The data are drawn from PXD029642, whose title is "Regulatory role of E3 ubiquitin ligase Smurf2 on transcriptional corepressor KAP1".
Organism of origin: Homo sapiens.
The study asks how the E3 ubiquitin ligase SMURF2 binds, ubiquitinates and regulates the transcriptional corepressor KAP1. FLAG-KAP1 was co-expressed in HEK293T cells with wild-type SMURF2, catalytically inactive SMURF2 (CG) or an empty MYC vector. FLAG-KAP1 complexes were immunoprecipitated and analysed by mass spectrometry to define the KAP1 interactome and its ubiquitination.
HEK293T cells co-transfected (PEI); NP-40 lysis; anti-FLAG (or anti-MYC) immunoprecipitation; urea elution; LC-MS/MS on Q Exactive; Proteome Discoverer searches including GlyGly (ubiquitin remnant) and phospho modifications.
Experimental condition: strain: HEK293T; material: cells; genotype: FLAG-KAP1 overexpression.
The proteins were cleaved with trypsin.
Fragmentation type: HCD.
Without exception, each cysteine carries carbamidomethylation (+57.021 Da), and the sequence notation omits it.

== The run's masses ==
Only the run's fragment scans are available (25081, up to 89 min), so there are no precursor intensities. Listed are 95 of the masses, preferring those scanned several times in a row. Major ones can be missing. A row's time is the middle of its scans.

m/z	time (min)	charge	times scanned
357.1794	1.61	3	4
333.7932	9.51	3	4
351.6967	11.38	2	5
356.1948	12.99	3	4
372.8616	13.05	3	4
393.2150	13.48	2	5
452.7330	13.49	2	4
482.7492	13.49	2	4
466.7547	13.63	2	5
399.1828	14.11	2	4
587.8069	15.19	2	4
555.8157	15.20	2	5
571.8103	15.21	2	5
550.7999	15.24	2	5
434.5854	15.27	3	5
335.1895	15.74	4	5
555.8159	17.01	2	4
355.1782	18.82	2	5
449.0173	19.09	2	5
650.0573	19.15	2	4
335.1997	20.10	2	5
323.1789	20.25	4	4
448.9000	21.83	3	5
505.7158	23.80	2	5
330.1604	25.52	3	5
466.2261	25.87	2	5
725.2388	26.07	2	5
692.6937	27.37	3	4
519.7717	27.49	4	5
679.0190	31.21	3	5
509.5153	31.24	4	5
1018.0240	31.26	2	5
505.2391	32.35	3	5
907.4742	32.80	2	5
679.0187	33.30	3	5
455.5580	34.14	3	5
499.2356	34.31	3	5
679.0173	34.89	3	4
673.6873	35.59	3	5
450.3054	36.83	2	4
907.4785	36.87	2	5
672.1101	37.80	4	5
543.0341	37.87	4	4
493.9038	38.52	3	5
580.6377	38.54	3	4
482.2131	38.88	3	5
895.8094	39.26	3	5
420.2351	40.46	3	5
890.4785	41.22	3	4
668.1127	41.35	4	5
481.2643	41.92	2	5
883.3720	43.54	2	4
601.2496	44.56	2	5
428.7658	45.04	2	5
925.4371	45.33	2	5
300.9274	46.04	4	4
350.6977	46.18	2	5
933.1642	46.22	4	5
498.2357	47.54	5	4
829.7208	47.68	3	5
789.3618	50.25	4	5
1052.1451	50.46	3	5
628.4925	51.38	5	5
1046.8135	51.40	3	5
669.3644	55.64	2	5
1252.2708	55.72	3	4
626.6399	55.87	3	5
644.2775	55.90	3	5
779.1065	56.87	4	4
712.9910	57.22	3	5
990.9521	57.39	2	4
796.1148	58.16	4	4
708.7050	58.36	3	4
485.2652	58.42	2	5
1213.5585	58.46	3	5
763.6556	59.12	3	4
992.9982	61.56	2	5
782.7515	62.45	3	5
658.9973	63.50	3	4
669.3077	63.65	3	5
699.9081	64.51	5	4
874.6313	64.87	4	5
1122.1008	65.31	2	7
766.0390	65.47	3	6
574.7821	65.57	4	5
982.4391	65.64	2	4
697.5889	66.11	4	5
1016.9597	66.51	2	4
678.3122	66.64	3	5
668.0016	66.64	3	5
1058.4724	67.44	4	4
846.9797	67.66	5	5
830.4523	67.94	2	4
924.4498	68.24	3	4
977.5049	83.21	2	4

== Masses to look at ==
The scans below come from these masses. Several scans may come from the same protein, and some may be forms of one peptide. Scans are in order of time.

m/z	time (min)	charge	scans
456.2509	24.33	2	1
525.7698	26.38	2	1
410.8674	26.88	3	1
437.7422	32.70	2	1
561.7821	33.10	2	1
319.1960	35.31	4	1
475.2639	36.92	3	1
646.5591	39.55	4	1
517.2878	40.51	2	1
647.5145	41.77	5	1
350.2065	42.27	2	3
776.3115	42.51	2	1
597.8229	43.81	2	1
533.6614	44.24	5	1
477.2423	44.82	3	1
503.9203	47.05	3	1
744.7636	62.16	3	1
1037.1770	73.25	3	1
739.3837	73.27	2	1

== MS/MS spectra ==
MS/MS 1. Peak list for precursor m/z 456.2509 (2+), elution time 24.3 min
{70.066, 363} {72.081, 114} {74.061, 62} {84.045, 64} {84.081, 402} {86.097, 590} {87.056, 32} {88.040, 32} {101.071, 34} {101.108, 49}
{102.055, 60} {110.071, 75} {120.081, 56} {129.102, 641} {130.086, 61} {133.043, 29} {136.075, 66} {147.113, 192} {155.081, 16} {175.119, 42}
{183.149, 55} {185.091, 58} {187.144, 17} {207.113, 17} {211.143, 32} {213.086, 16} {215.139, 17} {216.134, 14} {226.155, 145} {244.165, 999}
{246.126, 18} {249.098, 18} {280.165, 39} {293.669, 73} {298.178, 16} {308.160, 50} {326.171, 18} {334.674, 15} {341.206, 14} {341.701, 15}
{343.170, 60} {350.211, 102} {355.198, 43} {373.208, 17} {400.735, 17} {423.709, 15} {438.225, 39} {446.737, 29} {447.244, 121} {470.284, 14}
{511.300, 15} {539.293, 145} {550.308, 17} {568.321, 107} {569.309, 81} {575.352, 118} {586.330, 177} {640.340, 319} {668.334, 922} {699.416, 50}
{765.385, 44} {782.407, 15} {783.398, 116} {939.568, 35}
Suggested sequence: [-17.0265]-QTLGREPK
How sure: high
Protein: BTB/POZ domain-containing protein KCTD2 (KCTD2, Q14681)
Labelled peaks: 147.113 [y1], 244.165 [y2], 373.208 [y3], 586.330 [y5], 293.669 [y5^2], 699.416 [y6], 350.211 [y6^2], 400.735 [y7^2], 213.086 [b2], 326.171 [b3], 539.293 [b5], 668.334 [b6], 334.674 [b6^2], 765.385 [b7], 129.102 [y1-18], 130.086 [y1-17], 226.155 [y2-18], 355.198 [y3-18], 511.300 [y4-18], 568.321 [y5-18], 569.309 [y5-17], 341.206 [y6-18^2], 341.701 [y6-17^2], 308.160 [b3-18], 84.045 [a1], 185.091 [a2], 298.178 [a3], 640.340 [a6], 447.244 [p-18^2], 187.144 [int. TL-28], 215.139 [int. TL], 343.170 [int. GRE], 70.066 [imm P], 74.061 [imm T], 84.081 [imm K-17], 86.097 [imm L/I], 101.071 [imm Q], 101.108 [imm K], 102.055 [imm E]

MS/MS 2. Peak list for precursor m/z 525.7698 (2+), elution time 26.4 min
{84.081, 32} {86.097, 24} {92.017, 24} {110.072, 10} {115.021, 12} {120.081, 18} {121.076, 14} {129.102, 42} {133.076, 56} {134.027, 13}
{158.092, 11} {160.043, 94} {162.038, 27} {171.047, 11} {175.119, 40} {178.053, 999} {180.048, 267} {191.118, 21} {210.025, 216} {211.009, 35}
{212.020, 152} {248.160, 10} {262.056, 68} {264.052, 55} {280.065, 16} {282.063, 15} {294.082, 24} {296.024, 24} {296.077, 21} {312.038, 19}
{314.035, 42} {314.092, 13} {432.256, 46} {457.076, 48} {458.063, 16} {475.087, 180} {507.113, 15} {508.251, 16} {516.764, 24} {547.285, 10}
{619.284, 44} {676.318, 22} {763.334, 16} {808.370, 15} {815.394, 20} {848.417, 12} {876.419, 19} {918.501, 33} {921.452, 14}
Suggested sequence: AFREDGSLR
How sure: fairly high
Protein: Zinc finger protein 114 (ZNF114, Q8NC26)
Labelled peaks: 175.119 [y1], 432.256 [y4], 547.285 [y5], 619.284 [b5], 763.334 [b7], 876.419 [b8], 158.092 [y1-17], 815.394 [y7-17], 191.118 [a2], 516.764 [p-18^2], 86.097 [imm L/I], 120.081 [imm F]

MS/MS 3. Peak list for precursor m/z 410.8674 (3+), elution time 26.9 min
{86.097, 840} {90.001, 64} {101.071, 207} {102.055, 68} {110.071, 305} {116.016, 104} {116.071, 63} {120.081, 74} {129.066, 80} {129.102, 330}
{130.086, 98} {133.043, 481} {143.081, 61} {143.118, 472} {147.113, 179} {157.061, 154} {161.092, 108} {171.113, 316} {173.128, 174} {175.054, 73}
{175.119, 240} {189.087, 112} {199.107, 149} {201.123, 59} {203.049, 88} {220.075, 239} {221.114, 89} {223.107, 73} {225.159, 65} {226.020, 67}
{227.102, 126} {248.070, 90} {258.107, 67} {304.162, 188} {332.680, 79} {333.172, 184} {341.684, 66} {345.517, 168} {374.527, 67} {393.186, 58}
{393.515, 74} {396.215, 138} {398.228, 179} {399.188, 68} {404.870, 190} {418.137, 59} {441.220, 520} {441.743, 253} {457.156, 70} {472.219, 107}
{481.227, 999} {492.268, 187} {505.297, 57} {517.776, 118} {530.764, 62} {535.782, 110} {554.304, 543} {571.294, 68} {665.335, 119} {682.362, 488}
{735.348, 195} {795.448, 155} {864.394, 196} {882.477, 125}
Suggested sequence: CSTSIQIHER
How sure: high
Protein: Zinc finger protein 791 (ZNF791, Q3KP31)
Labelled peaks: 175.119 [y1], 304.162 [y2], 441.220 [y3], 221.114 [y3^2], 554.304 [y4], 682.362 [y5], 341.684 [y5^2], 795.448 [y6], 398.228 [y6^2], 882.477 [y7], 441.743 [y7^2], 492.268 [y8^2], 535.782 [y9^2], 248.070 [b2], 665.335 [y5-17], 332.680 [y5-18^2], 333.172 [y5-17^2], 418.137 [b4-18], 133.043 [a1], 220.075 [a2], 161.092 [int. ST-28], 173.128 [int. SI-28], 189.087 [int. ST], 201.123 [int. SI], 86.097 [imm L/I], 101.071 [imm Q], 102.055 [imm E], 110.071 [imm H]

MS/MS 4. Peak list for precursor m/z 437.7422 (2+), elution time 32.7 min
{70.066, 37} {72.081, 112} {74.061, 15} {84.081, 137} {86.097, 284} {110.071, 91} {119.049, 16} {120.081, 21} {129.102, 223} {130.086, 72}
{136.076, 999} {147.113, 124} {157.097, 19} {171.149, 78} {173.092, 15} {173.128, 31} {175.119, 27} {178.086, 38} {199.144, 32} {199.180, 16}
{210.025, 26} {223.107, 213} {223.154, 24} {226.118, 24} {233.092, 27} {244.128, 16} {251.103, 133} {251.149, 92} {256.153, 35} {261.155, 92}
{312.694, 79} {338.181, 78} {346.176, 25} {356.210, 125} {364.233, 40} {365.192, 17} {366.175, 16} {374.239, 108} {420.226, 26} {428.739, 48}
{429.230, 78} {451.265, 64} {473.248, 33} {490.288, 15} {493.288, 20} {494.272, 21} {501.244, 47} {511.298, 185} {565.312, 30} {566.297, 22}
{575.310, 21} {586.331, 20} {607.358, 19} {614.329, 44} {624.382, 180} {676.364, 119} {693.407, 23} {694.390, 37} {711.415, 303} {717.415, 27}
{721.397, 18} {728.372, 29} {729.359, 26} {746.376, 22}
Suggested sequence: YSLHLNK
How sure: high
Protein: Zinc finger protein 114 (ZNF114, Q8NC26)
Labelled peaks: 147.113 [y1], 261.155 [y2], 374.239 [y3], 511.298 [y4], 256.153 [y4^2], 624.382 [y5], 312.694 [y5^2], 711.415 [y6], 356.210 [y6^2], 251.103 [b2], 501.244 [b4], 614.329 [b5], 728.372 [b6], 129.102 [y1-18], 130.086 [y1-17], 244.128 [y2-17], 493.288 [y4-18], 494.272 [y4-17], 607.358 [y5-17], 693.407 [y6-18], 694.390 [y6-17], 233.092 [b2-18], 346.176 [b3-18], 223.107 [a2], 473.248 [a4], 586.331 [a5], 428.739 [p-18^2], 429.230 [p-17^2], 223.154 [int. LH-28], 251.149 [int. LH], 338.181 [int. SLH], 364.233 [int. LHL], 365.192 [int. HLN], 451.265 [int. SLHL], 84.081 [imm K-17], 86.097 [imm L/I], 110.071 [imm H], 136.076 [imm Y]

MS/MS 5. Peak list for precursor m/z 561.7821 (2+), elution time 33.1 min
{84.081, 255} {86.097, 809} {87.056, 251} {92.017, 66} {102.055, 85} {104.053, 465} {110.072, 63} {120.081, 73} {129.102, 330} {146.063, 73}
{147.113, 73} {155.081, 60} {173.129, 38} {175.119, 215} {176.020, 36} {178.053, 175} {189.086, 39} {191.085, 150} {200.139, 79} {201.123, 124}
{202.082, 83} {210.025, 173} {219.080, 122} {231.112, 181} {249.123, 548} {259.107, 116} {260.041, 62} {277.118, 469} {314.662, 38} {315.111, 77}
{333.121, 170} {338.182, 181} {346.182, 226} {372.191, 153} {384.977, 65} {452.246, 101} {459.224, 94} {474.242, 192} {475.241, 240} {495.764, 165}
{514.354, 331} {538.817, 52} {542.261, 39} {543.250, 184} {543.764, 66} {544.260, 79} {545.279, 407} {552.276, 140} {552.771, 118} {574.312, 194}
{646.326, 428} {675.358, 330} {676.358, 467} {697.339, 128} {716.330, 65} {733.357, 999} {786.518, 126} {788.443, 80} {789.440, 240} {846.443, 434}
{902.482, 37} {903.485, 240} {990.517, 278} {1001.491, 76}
Suggested sequence: EFLSTAQGNR
How sure: high
Protein: Zinc finger protein 761 (ZNF761, Q86XN6)
Labelled peaks: 175.119 [y1], 346.182 [y3], 474.242 [y4], 545.279 [y5], 646.326 [y6], 733.357 [y7], 846.443 [y8], 277.118 [b2], 314.662 [y6-18^2], 716.330 [y7-17], 259.107 [b2-18], 372.191 [b3-18], 459.224 [b4-18], 102.055 [a1], 249.123 [a2], 552.771 [p-18^2], 173.129 [int. LS-28], 189.086 [int. ST], 201.123 [int. LS], 86.097 [imm L/I], 87.056 [imm N], 120.081 [imm F]
Apparently also in the isolation window: MSNLTVHYR, 2+, precursor 560.78. Ions: 219.080 [b2], 333.121 [b3], 338.182 [y2], 475.241 [y3], 574.312 [y4], 675.358 [y5], 788.443 [y6], 902.482 [y7]

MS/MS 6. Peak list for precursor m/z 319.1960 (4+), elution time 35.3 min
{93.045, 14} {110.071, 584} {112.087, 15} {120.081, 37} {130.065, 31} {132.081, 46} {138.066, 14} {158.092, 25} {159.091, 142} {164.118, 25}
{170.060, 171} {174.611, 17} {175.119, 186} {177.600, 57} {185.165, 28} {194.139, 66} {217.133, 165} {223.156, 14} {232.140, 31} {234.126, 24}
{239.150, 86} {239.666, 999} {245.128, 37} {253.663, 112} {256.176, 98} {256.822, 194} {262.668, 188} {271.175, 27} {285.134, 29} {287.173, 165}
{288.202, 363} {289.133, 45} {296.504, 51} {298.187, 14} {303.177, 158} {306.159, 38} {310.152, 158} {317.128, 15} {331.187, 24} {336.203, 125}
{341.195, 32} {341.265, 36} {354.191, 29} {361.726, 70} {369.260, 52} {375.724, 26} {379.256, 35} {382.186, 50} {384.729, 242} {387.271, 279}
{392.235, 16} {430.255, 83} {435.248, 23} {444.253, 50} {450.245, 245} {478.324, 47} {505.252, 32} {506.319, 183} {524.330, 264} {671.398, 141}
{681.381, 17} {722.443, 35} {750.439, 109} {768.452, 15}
Suggested sequence: VRLHPFHVIR
How sure: high
Protein: Large ribosomal subunit protein uL16 (RPL10, P27635) (or a close relative)
Labelled peaks: 175.119 [y1], 288.202 [y2], 387.271 [y3], 194.139 [y3^2], 524.330 [y4], 262.668 [y4^2], 671.398 [y5], 336.203 [y5^2], 768.452 [y6], 384.729 [y6^2], 256.822 [y6^3], 392.235 [y9^3], 256.176 [b2], 369.260 [b3], 506.319 [b4], 253.663 [b4^2], 750.439 [b6], 375.724 [b6^2], 444.253 [b7^2], 296.504 [b7^3], 158.092 [y1-17], 271.175 [y2-17], 239.150 [b2-17], 120.081 [b2-17^2], 435.248 [b7-18^2], 341.265 [a3], 478.324 [a4], 722.443 [a6], 217.133 [int. PF-28], 245.128 [int. PF], 285.134 [int. FH], 382.186 [int. HPF], 110.071 [imm H], 112.087 [imm R-17]

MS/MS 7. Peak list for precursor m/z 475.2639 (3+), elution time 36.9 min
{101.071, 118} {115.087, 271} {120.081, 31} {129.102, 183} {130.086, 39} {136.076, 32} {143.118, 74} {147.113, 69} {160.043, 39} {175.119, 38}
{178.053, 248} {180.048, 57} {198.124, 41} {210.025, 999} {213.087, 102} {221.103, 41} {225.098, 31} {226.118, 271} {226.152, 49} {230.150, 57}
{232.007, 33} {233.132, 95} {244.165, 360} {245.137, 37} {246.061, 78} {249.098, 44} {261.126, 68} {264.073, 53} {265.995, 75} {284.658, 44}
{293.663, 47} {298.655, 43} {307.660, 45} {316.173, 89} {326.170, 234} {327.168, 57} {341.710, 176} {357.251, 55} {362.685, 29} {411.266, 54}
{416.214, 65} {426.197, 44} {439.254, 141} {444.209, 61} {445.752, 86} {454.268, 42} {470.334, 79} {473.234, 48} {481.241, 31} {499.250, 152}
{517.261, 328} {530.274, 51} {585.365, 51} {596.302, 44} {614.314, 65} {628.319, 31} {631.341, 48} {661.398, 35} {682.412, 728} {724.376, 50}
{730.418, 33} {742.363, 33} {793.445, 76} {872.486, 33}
Suggested sequence: TKDATPQPDILPK
How sure: high
Protein: Zinc finger protein 114 (ZNF114, Q8NC26)
Labelled peaks: 147.113 [y1], 244.165 [y2], 357.251 [y3], 470.334 [y4], 585.365 [y5], 682.412 [y6], 341.710 [y6^2], 454.268 [y8^2], 230.150 [b2], 416.214 [b4], 517.261 [b5], 614.314 [b6], 307.660 [b6^2], 129.102 [y1-18], 130.086 [y1-17], 793.445 [y7-17], 445.752 [y8-17^2], 327.168 [b3-18], 499.250 [b5-18], 596.302 [b6-18], 298.655 [b6-18^2], 362.685 [b7-18^2], 326.170 [int. PDI], 439.254 [int. PDIL], 101.071 [imm Q]

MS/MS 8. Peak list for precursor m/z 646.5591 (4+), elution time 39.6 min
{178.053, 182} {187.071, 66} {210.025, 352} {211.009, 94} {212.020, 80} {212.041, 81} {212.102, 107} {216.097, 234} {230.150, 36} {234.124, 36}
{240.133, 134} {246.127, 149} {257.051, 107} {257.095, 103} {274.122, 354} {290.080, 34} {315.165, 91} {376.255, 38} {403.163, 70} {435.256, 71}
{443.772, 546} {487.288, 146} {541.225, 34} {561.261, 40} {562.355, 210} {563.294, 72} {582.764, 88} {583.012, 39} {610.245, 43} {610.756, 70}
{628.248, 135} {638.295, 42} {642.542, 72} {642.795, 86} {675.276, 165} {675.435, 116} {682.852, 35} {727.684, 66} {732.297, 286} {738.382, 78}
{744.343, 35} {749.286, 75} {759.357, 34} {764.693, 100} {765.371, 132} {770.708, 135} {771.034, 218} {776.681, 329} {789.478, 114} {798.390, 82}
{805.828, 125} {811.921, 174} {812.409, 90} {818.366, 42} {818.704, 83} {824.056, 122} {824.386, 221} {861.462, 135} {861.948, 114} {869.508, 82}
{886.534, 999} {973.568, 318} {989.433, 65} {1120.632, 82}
Suggested sequence: LCEGKEGSQCAENFSPNLSVTKK
How sure: high
Protein: Zinc finger protein 791 (ZNF791, Q3KP31)
Labelled peaks: 376.255 [y3], 562.355 [y5], 675.435 [y6], 789.478 [y7], 886.534 [y8], 443.772 [y8^2], 973.568 [y9], 487.288 [y9^2], 1120.632 [y10], 727.684 [y20^3], 770.708 [y21^3], 824.056 [y22^3], 274.122 [b2], 403.163 [b3], 989.433 [b9], 610.756 [b11^2], 675.276 [b12^2], 732.297 [b13^2], 805.828 [b14^2], 869.508 [y8-17], 435.256 [y8-17^2], 246.127 [a2], 187.071 [int. EG], 212.102 [int. PN], 216.097 [int. SQ], 230.150 [int. TK], 290.080 [int. CE], 315.165 [int. EGK], 824.386 [y22^3 13C]

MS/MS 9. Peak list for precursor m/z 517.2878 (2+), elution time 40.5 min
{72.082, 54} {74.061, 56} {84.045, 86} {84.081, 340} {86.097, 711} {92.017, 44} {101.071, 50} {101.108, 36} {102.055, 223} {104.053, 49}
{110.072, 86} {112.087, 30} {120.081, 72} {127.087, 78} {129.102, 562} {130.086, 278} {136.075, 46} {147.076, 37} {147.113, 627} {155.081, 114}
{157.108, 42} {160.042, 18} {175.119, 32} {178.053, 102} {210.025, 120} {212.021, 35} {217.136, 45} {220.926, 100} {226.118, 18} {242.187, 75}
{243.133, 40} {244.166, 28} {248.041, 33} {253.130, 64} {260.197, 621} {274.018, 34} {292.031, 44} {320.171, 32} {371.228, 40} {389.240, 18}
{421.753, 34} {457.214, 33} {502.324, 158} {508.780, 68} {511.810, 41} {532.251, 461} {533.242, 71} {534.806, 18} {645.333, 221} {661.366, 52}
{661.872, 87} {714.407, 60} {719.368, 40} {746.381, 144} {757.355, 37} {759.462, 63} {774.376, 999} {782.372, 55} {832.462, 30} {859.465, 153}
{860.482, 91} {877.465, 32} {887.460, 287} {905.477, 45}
Suggested sequence: RYPDLELK
How sure: high
Protein: Zinc finger protein 780A (ZNF780A, O75290)
Labelled peaks: 147.113 [y1], 260.197 [y2], 389.240 [y3], 502.324 [y4], 714.407 [y6], 877.465 [y7], 320.171 [b2], 532.251 [b4], 645.333 [b5], 774.376 [b6], 887.460 [b7], 129.102 [y1-18], 130.086 [y1-17], 242.187 [y2-18], 371.228 [y3-18], 757.355 [b6-17], 746.381 [a6], 859.465 [a7], 508.780 [p-17^2], 243.133 [int. LE], 84.045 [imm E-18], 84.081 [imm K-17], 86.097 [imm L/I], 101.108 [imm K], 102.055 [imm E], 112.087 [imm R-17], 136.075 [imm Y]

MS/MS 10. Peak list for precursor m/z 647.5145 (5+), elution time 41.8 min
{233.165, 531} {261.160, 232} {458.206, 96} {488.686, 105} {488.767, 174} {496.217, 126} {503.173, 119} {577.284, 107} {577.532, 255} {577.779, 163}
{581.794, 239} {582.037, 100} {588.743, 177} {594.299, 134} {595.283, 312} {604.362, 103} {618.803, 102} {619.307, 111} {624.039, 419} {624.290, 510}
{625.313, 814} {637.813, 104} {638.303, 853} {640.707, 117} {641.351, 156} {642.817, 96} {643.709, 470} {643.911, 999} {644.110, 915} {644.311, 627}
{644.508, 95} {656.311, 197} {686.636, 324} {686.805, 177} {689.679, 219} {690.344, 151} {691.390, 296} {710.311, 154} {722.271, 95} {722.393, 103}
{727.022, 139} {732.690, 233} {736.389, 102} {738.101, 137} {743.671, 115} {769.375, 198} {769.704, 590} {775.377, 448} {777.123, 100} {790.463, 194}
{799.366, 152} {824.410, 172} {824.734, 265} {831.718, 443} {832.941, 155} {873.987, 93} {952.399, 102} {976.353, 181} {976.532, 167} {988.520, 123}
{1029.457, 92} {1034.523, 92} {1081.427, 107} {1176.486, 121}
Suggested sequence: QGVNNVKPPAVAPEKDESPVSICEDHEMR via the M+1 peak
How sure: fairly high
Protein: Zinc finger protein 114 (ZNF114, Q8NC26)
Labelled peaks: 976.353 [y7], 488.686 [y7^2], 1176.486 [y9], 588.743 [y9^2], 686.805 [y11^2], 458.206 [y11^3], 1029.457 [y17^2], 686.636 [y17^3], 710.311 [y18^3], 799.366 [y21^3], 831.718 [y22^3], 496.217 [b5-17], 594.299 [b6-18], 595.283 [b6-17], 722.393 [b7-18], 988.520 [b10-17], 643.709 [p-18^5], 643.911 [p-17^5], 644.110 [p-17^5 13C], 644.311 [p-17^5 13C2], 644.508 [p-17^5 13C3]

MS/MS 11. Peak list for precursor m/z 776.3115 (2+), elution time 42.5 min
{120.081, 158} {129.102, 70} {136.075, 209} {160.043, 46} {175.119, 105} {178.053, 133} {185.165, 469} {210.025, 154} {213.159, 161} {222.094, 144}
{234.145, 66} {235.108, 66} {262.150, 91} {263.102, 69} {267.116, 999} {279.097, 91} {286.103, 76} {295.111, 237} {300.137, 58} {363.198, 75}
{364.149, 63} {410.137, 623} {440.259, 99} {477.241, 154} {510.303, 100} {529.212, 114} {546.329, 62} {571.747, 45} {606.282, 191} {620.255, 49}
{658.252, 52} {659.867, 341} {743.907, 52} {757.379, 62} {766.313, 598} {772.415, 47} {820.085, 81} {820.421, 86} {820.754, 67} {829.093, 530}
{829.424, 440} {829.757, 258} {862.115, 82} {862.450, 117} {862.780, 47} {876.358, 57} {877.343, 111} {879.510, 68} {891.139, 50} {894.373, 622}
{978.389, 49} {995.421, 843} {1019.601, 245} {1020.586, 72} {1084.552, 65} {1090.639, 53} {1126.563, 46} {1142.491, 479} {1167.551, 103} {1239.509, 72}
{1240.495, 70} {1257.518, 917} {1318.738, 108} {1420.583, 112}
Suggested sequence: MYDFTQCENTSR
How sure: high
Protein: Zinc finger protein 114 (ZNF114, Q8NC26)
Labelled peaks: 175.119 [y1], 262.150 [y2], 363.198 [y3], 477.241 [y4], 606.282 [y5], 766.313 [y6], 894.373 [y7], 995.421 [y8], 1142.491 [y9], 571.747 [y9^2], 1257.518 [y10], 1420.583 [y11], 295.111 [b2], 410.137 [b3], 658.252 [b5], 876.358 [y7-18], 877.343 [y7-17], 978.389 [y8-17], 1239.509 [y10-18], 1240.495 [y10-17], 620.255 [y10-18^2], 267.116 [a2], 235.108 [int. DF-28], 263.102 [int. DF], 279.097 [int. YD], 364.149 [int. DFT], 120.081 [imm F], 136.075 [imm Y]

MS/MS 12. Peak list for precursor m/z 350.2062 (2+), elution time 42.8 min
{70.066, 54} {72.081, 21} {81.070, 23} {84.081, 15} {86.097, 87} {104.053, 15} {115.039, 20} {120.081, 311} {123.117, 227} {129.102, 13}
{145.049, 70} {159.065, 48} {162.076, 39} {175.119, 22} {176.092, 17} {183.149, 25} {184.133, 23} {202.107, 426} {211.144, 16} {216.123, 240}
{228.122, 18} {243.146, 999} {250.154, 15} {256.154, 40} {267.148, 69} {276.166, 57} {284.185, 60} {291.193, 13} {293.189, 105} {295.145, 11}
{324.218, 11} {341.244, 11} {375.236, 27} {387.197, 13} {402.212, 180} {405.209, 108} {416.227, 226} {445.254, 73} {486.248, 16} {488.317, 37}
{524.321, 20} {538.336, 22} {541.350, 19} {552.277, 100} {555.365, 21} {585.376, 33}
Suggested sequence: unassigned

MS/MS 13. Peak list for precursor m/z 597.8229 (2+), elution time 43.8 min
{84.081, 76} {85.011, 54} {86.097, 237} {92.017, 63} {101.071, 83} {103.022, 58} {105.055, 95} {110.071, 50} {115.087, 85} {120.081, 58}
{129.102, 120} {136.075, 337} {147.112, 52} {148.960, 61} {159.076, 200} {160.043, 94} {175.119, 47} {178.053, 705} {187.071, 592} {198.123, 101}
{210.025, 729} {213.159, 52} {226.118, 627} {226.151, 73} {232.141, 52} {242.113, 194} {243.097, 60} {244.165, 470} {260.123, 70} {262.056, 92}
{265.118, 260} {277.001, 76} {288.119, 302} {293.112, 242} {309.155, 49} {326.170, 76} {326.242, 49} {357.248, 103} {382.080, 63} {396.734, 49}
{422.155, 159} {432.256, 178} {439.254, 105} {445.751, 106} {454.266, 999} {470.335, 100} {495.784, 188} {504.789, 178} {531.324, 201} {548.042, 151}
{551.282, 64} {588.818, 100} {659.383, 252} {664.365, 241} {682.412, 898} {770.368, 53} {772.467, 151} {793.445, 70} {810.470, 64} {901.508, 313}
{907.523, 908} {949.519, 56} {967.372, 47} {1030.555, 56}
Against scan 7, this peptide measures about 229.14 Da lighter. Recurring here: scan 7's y1, y2, y3, y4, y6 and y8^2. Shifted by that mass: that scan's b4 to 187.071 (b2 here), b5 to 288.119 (b3 here).
Suggested sequence: DATPQPDILPK
How sure: high
Protein: Zinc finger protein 114 (ZNF114, Q8NC26)
Labelled peaks: 147.112 [y1], 244.165 [y2], 357.248 [y3], 470.335 [y4], 682.412 [y6], 810.470 [y7], 907.523 [y8], 454.266 [y8^2], 504.789 [y9^2], 187.071 [b2], 288.119 [b3], 129.102 [y1-18], 793.445 [y7-17], 396.734 [y7-18^2], 445.751 [y8-17^2], 495.784 [y9-18^2], 159.076 [a2], 260.123 [a3], 588.818 [p-18^2], 198.123 [int. PQ-28], 226.118 [int. PQ], 326.170 [int. PDI], 439.254 [int. PDIL], 551.282 [int. PQPDI], 664.365 [int. PQPDIL], 84.081 [imm K-17], 86.097 [imm L/I], 101.071 [imm Q]
Apparently also in the isolation window: YEELQVTVGR, 2+, precursor 597.31. Ions: 175.119 [y1], 232.141 [y2], 293.112 [b2], 422.155 [b3], 432.256 [y4], 531.324 [y5], 659.383 [y6], 772.467 [y7], 901.508 [y8], 1030.555 [y9]

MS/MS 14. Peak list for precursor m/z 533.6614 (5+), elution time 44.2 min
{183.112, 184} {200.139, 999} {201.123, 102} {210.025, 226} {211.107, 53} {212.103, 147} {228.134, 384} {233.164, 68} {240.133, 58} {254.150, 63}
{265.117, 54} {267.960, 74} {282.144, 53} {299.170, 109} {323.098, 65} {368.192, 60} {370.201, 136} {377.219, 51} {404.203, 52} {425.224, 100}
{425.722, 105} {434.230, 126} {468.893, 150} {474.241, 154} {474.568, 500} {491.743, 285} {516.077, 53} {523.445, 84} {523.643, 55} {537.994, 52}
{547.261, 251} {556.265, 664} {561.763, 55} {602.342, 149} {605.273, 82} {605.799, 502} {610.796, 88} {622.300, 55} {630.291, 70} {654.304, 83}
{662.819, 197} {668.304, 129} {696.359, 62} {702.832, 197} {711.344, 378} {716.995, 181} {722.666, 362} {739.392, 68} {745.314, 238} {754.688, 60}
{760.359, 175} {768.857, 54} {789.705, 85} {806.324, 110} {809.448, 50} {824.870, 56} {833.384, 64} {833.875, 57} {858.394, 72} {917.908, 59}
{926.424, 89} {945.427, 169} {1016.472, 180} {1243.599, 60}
Suggested sequence: NLASIGEKWEDPNVEDQHKNQGR
How sure: high
Protein: Zinc finger protein 791 (ZNF791, Q3KP31)
Labelled peaks: 474.241 [y4], 602.342 [y5], 739.392 [y6], 370.201 [y6^2], 434.230 [y7^2], 491.743 [y8^2], 556.265 [y9^2], 605.799 [y10^2], 404.203 [y10^3], 662.819 [y11^2], 711.344 [y12^2], 474.568 [y12^3], 768.857 [y13^2], 833.384 [y14^2], 926.424 [y15^2], 722.666 [y18^3], 760.359 [y19^3], 228.134 [b2], 299.170 [b3], 1243.599 [b11], 622.300 [b11^2], 425.722 [y7-17^2], 547.261 [y9-18^2], 654.304 [y11-17^2], 702.832 [y12-17^2], 824.870 [y14-17^2], 917.908 [y15-17^2], 211.107 [b2-17], 282.144 [b3-17], 368.192 [b4-18], 200.139 [a2], 183.112 [int. SI-18], 201.123 [int. SI], 212.103 [int. PN]

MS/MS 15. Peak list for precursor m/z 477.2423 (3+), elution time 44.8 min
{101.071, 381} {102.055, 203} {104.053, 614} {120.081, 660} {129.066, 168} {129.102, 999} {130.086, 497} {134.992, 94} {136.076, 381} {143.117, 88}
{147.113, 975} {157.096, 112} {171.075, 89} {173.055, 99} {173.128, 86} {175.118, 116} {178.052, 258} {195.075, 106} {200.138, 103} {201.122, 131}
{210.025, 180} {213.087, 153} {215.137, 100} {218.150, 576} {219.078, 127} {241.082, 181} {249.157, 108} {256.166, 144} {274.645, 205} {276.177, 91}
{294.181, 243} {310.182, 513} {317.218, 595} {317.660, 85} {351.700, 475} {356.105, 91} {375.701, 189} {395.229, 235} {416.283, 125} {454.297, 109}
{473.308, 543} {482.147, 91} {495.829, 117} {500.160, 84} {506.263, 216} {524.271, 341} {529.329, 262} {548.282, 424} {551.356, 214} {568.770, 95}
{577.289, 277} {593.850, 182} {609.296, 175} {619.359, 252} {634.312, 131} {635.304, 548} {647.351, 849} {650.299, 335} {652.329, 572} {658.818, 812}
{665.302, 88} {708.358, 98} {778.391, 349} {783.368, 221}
Suggested sequence: LYRDVMQETFK
How sure: high
Protein: Zinc finger protein 791 (ZNF791, Q3KP31) (or a close relative)
Labelled peaks: 147.113 [y1], 294.181 [y2], 395.229 [y3], 524.271 [y4], 652.329 [y5], 783.368 [y6], 577.289 [y9^2], 658.818 [y10^2], 548.282 [b4], 274.645 [b4^2], 647.351 [b5], 778.391 [b6], 568.770 [b9^2], 129.102 [y1-18], 130.086 [y1-17], 506.263 [y4-18], 635.304 [y5-17], 317.660 [y5-18^2], 650.299 [y10-17^2], 249.157 [a2], 619.359 [a5], 101.071 [imm Q], 102.055 [imm E], 104.053 [imm M], 120.081 [imm F], 136.076 [imm Y]

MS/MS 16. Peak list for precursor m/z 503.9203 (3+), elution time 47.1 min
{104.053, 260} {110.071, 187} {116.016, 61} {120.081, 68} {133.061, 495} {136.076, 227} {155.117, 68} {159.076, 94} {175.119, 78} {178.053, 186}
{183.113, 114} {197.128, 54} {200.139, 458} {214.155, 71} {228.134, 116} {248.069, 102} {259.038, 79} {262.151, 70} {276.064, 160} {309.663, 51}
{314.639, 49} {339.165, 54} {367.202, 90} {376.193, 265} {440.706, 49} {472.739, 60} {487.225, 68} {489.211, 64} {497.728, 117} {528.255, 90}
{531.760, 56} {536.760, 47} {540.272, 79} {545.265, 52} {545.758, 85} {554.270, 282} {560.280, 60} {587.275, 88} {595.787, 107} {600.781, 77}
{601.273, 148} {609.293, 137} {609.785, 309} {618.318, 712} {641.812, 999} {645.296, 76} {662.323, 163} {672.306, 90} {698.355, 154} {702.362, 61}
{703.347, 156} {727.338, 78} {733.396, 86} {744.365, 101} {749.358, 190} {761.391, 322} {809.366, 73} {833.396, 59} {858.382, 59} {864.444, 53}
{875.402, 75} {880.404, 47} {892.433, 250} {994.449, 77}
Suggested sequence: NLYRDVMLENSR
How sure: high
Protein: Zinc finger protein 114 (ZNF114, Q8NC26)
Labelled peaks: 175.119 [y1], 262.151 [y2], 376.193 [y3], 618.318 [y5], 309.663 [y5^2], 749.358 [y6], 560.280 [y9^2], 641.812 [y10^2], 698.355 [y11^2], 228.134 [b2], 662.323 [b5], 761.391 [b6], 892.433 [b7], 487.225 [y4-18], 645.296 [b5-17], 744.365 [b6-17], 875.402 [b7-17], 200.139 [a2], 733.396 [a6], 104.053 [imm M], 136.076 [imm Y]

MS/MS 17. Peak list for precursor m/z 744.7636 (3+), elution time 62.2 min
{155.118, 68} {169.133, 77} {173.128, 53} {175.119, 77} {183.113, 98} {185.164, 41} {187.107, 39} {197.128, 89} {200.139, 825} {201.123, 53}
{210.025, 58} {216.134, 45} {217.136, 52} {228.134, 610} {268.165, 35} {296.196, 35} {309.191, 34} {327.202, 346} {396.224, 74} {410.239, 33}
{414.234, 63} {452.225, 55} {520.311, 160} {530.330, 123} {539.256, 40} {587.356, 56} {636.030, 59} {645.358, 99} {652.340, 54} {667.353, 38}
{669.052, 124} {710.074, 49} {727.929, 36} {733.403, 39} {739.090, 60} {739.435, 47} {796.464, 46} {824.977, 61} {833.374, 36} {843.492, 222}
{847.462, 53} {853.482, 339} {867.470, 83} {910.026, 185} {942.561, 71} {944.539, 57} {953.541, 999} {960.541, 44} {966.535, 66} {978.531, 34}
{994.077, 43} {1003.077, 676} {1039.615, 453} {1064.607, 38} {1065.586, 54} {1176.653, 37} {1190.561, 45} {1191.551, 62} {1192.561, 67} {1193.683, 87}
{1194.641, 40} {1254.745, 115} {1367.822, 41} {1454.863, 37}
Suggested sequence: NLVSLGGHSISKPVVVDLLER
How sure: high
Protein: Zinc finger protein 573 (ZNF573, Q86YE8)
Labelled peaks: 175.119 [y1], 530.330 [y4], 645.358 [y5], 843.492 [y7], 942.561 [y8], 1039.615 [y9], 520.311 [y9^2], 1254.745 [y11], 1367.822 [y12], 1454.863 [y13], 727.929 [y13^2], 796.464 [y14^2], 824.977 [y15^2], 853.482 [y16^2], 910.026 [y17^2], 953.541 [y18^2], 636.030 [y18^3], 1003.077 [y19^2], 669.052 [y19^3], 228.134 [b2], 327.202 [b3], 414.234 [b4], 978.531 [b10], 944.539 [y18-18^2], 994.077 [y19-18^2], 309.191 [b3-18], 396.224 [b4-18], 200.139 [a2], 739.090 [p-17^3], 169.133 [int. PV-28], 173.128 [int. SL-28], 183.113 [int. SL-18], 187.107 [int. VS], 197.128 [int. PV], 201.123 [int. SL], 216.134 [int. SK], 296.196 [int. PVV]

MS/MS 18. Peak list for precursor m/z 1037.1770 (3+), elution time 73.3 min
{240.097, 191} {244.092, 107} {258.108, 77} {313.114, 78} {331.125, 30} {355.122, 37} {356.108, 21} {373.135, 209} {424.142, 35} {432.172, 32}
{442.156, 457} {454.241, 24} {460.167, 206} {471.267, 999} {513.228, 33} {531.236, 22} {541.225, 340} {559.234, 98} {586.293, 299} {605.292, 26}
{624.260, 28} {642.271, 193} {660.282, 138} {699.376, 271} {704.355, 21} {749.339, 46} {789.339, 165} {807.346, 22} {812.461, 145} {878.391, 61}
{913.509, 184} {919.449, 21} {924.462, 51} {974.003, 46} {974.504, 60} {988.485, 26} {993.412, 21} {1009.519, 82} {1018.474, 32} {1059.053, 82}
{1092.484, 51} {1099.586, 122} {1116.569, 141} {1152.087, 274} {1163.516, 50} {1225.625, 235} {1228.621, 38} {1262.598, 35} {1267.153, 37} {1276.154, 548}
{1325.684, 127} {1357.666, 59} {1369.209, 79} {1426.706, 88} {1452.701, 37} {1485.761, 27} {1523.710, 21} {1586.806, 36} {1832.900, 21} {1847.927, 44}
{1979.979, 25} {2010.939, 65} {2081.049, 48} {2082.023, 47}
Suggested sequence: [+42.0106]-SQDSVTFADVAVNFTKEEWTLLDPAQR
How sure: high
Protein: Zinc finger protein 114 (ZNF114, Q8NC26)
Labelled peaks: 471.267 [y4], 586.293 [y5], 699.376 [y6], 812.461 [y7], 913.509 [y8], 1099.586 [y9], 1228.621 [y10], 1357.666 [y11], 1485.761 [y12], 1586.806 [y13], 1847.927 [y15], 924.462 [y15^2], 974.003 [y16^2], 1009.519 [y17^2], 1059.053 [y18^2], 1116.569 [y19^2], 1152.087 [y20^2], 1225.625 [y21^2], 1276.154 [y22^2], 1325.684 [y23^2], 1426.706 [y25^2], 258.108 [b2], 373.135 [b3], 460.167 [b4], 559.234 [b5], 660.282 [b6], 807.346 [b7], 878.391 [b8], 993.412 [b9], 1092.484 [b10], 1163.516 [b11], 1262.598 [b12], 1523.710 [b14], 2010.939 [b18], 454.241 [y4-17], 240.097 [b2-18], 355.122 [b3-18], 356.108 [b3-17], 442.156 [b4-18], 541.225 [b5-18], 642.271 [b6-18], 789.339 [b7-18], 432.172 [a4], 531.236 [a5], 244.092 [int. QD], 313.114 [int. QDS-18], 331.125 [int. QDS], 974.504 [y16^2 13C]

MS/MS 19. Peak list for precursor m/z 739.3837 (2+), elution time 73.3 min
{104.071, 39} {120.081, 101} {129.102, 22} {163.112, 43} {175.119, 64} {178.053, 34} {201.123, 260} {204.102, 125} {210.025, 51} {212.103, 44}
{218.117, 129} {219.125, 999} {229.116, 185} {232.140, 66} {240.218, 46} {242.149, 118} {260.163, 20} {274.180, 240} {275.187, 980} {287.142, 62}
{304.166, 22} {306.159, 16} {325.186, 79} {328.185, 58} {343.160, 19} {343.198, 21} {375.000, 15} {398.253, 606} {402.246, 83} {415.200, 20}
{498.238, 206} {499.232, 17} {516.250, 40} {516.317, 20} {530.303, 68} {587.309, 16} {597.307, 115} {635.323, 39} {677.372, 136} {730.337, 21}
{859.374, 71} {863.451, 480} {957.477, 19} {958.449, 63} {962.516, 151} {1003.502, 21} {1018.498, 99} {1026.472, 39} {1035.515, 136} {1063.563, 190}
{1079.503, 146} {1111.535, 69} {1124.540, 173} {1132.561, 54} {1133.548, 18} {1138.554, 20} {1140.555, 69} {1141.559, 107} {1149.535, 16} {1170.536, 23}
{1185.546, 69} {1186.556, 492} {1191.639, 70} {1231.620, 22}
Suggested sequence: [+42.0106]-MLQTVWFQGLGR
How sure: high
Protein: Isoform 3 of Zinc finger protein 619 (ZNF619, Q8N2I2-3) (or a close relative)
Labelled peaks: 175.119 [y1], 232.140 [y2], 402.246 [y4], 530.303 [y5], 677.372 [y6], 863.451 [y7], 962.516 [y8], 1063.563 [y9], 287.142 [b2], 415.200 [b3], 516.250 [b4], 1133.548 [b9], 587.309 [y10-18^2], 498.238 [b4-18], 597.307 [b5-18], 325.186 [int. LQT-18], 343.198 [int. LQT], 120.081 [imm F]

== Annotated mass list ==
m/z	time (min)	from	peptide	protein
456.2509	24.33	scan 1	[-17.0265]-QTLGREPK	KCTD2
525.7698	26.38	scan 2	AFREDGSLR	ZNF114
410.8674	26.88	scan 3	CSTSIQIHER	ZNF791
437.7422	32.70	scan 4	YSLHLNK	ZNF114
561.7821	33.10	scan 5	EFLSTAQGNR	ZNF761
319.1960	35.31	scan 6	VRLHPFHVIR	RPL10 (or a close relative)
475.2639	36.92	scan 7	TKDATPQPDILPK	ZNF114
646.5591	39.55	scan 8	LCEGKEGSQCAENFSPNLSVTKK	ZNF791
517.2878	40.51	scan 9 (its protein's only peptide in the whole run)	RYPDLELK	ZNF780A (rests on one peptide)
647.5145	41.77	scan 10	QGVNNVKPPAVAPEKDESPVSICEDHEMR via the M+1 peak	ZNF114
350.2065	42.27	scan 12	unassigned	-
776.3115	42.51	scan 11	MYDFTQCENTSR	ZNF114
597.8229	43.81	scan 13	DATPQPDILPK	ZNF114
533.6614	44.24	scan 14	NLASIGEKWEDPNVEDQHKNQGR	ZNF791
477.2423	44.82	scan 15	LYRDVMQETFK	ZNF791 (or a close relative)
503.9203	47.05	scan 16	NLYRDVMLENSR	ZNF114
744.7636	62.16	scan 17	NLVSLGGHSISKPVVVDLLER	ZNF573
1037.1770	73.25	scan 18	[+42.0106]-SQDSVTFADVAVNFTKEEWTLLDPAQR	ZNF114
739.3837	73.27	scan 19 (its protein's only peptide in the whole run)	[+42.0106]-MLQTVWFQGLGR	ZNF619 (or a close relative) (rests on one peptide)

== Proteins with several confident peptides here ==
- Scans 2, 4, 7, 10, 11, 13, 16 and 18: 8 peptides of Zinc finger protein 114 (ZNF114, Q8NC26). These scans cover residues 2-40, 53-65, 101-129, 229-237, 247-258 and 343-349 of its 417 residues.
- Scans 3, 8, 14 and 15: 4 peptides of Zinc finger protein 791 (ZNF791, Q3KP31). These scans cover residues 28-61, 71-93 and 311-320 of its 576 residues. 1 of the peptides could also come from a close relative.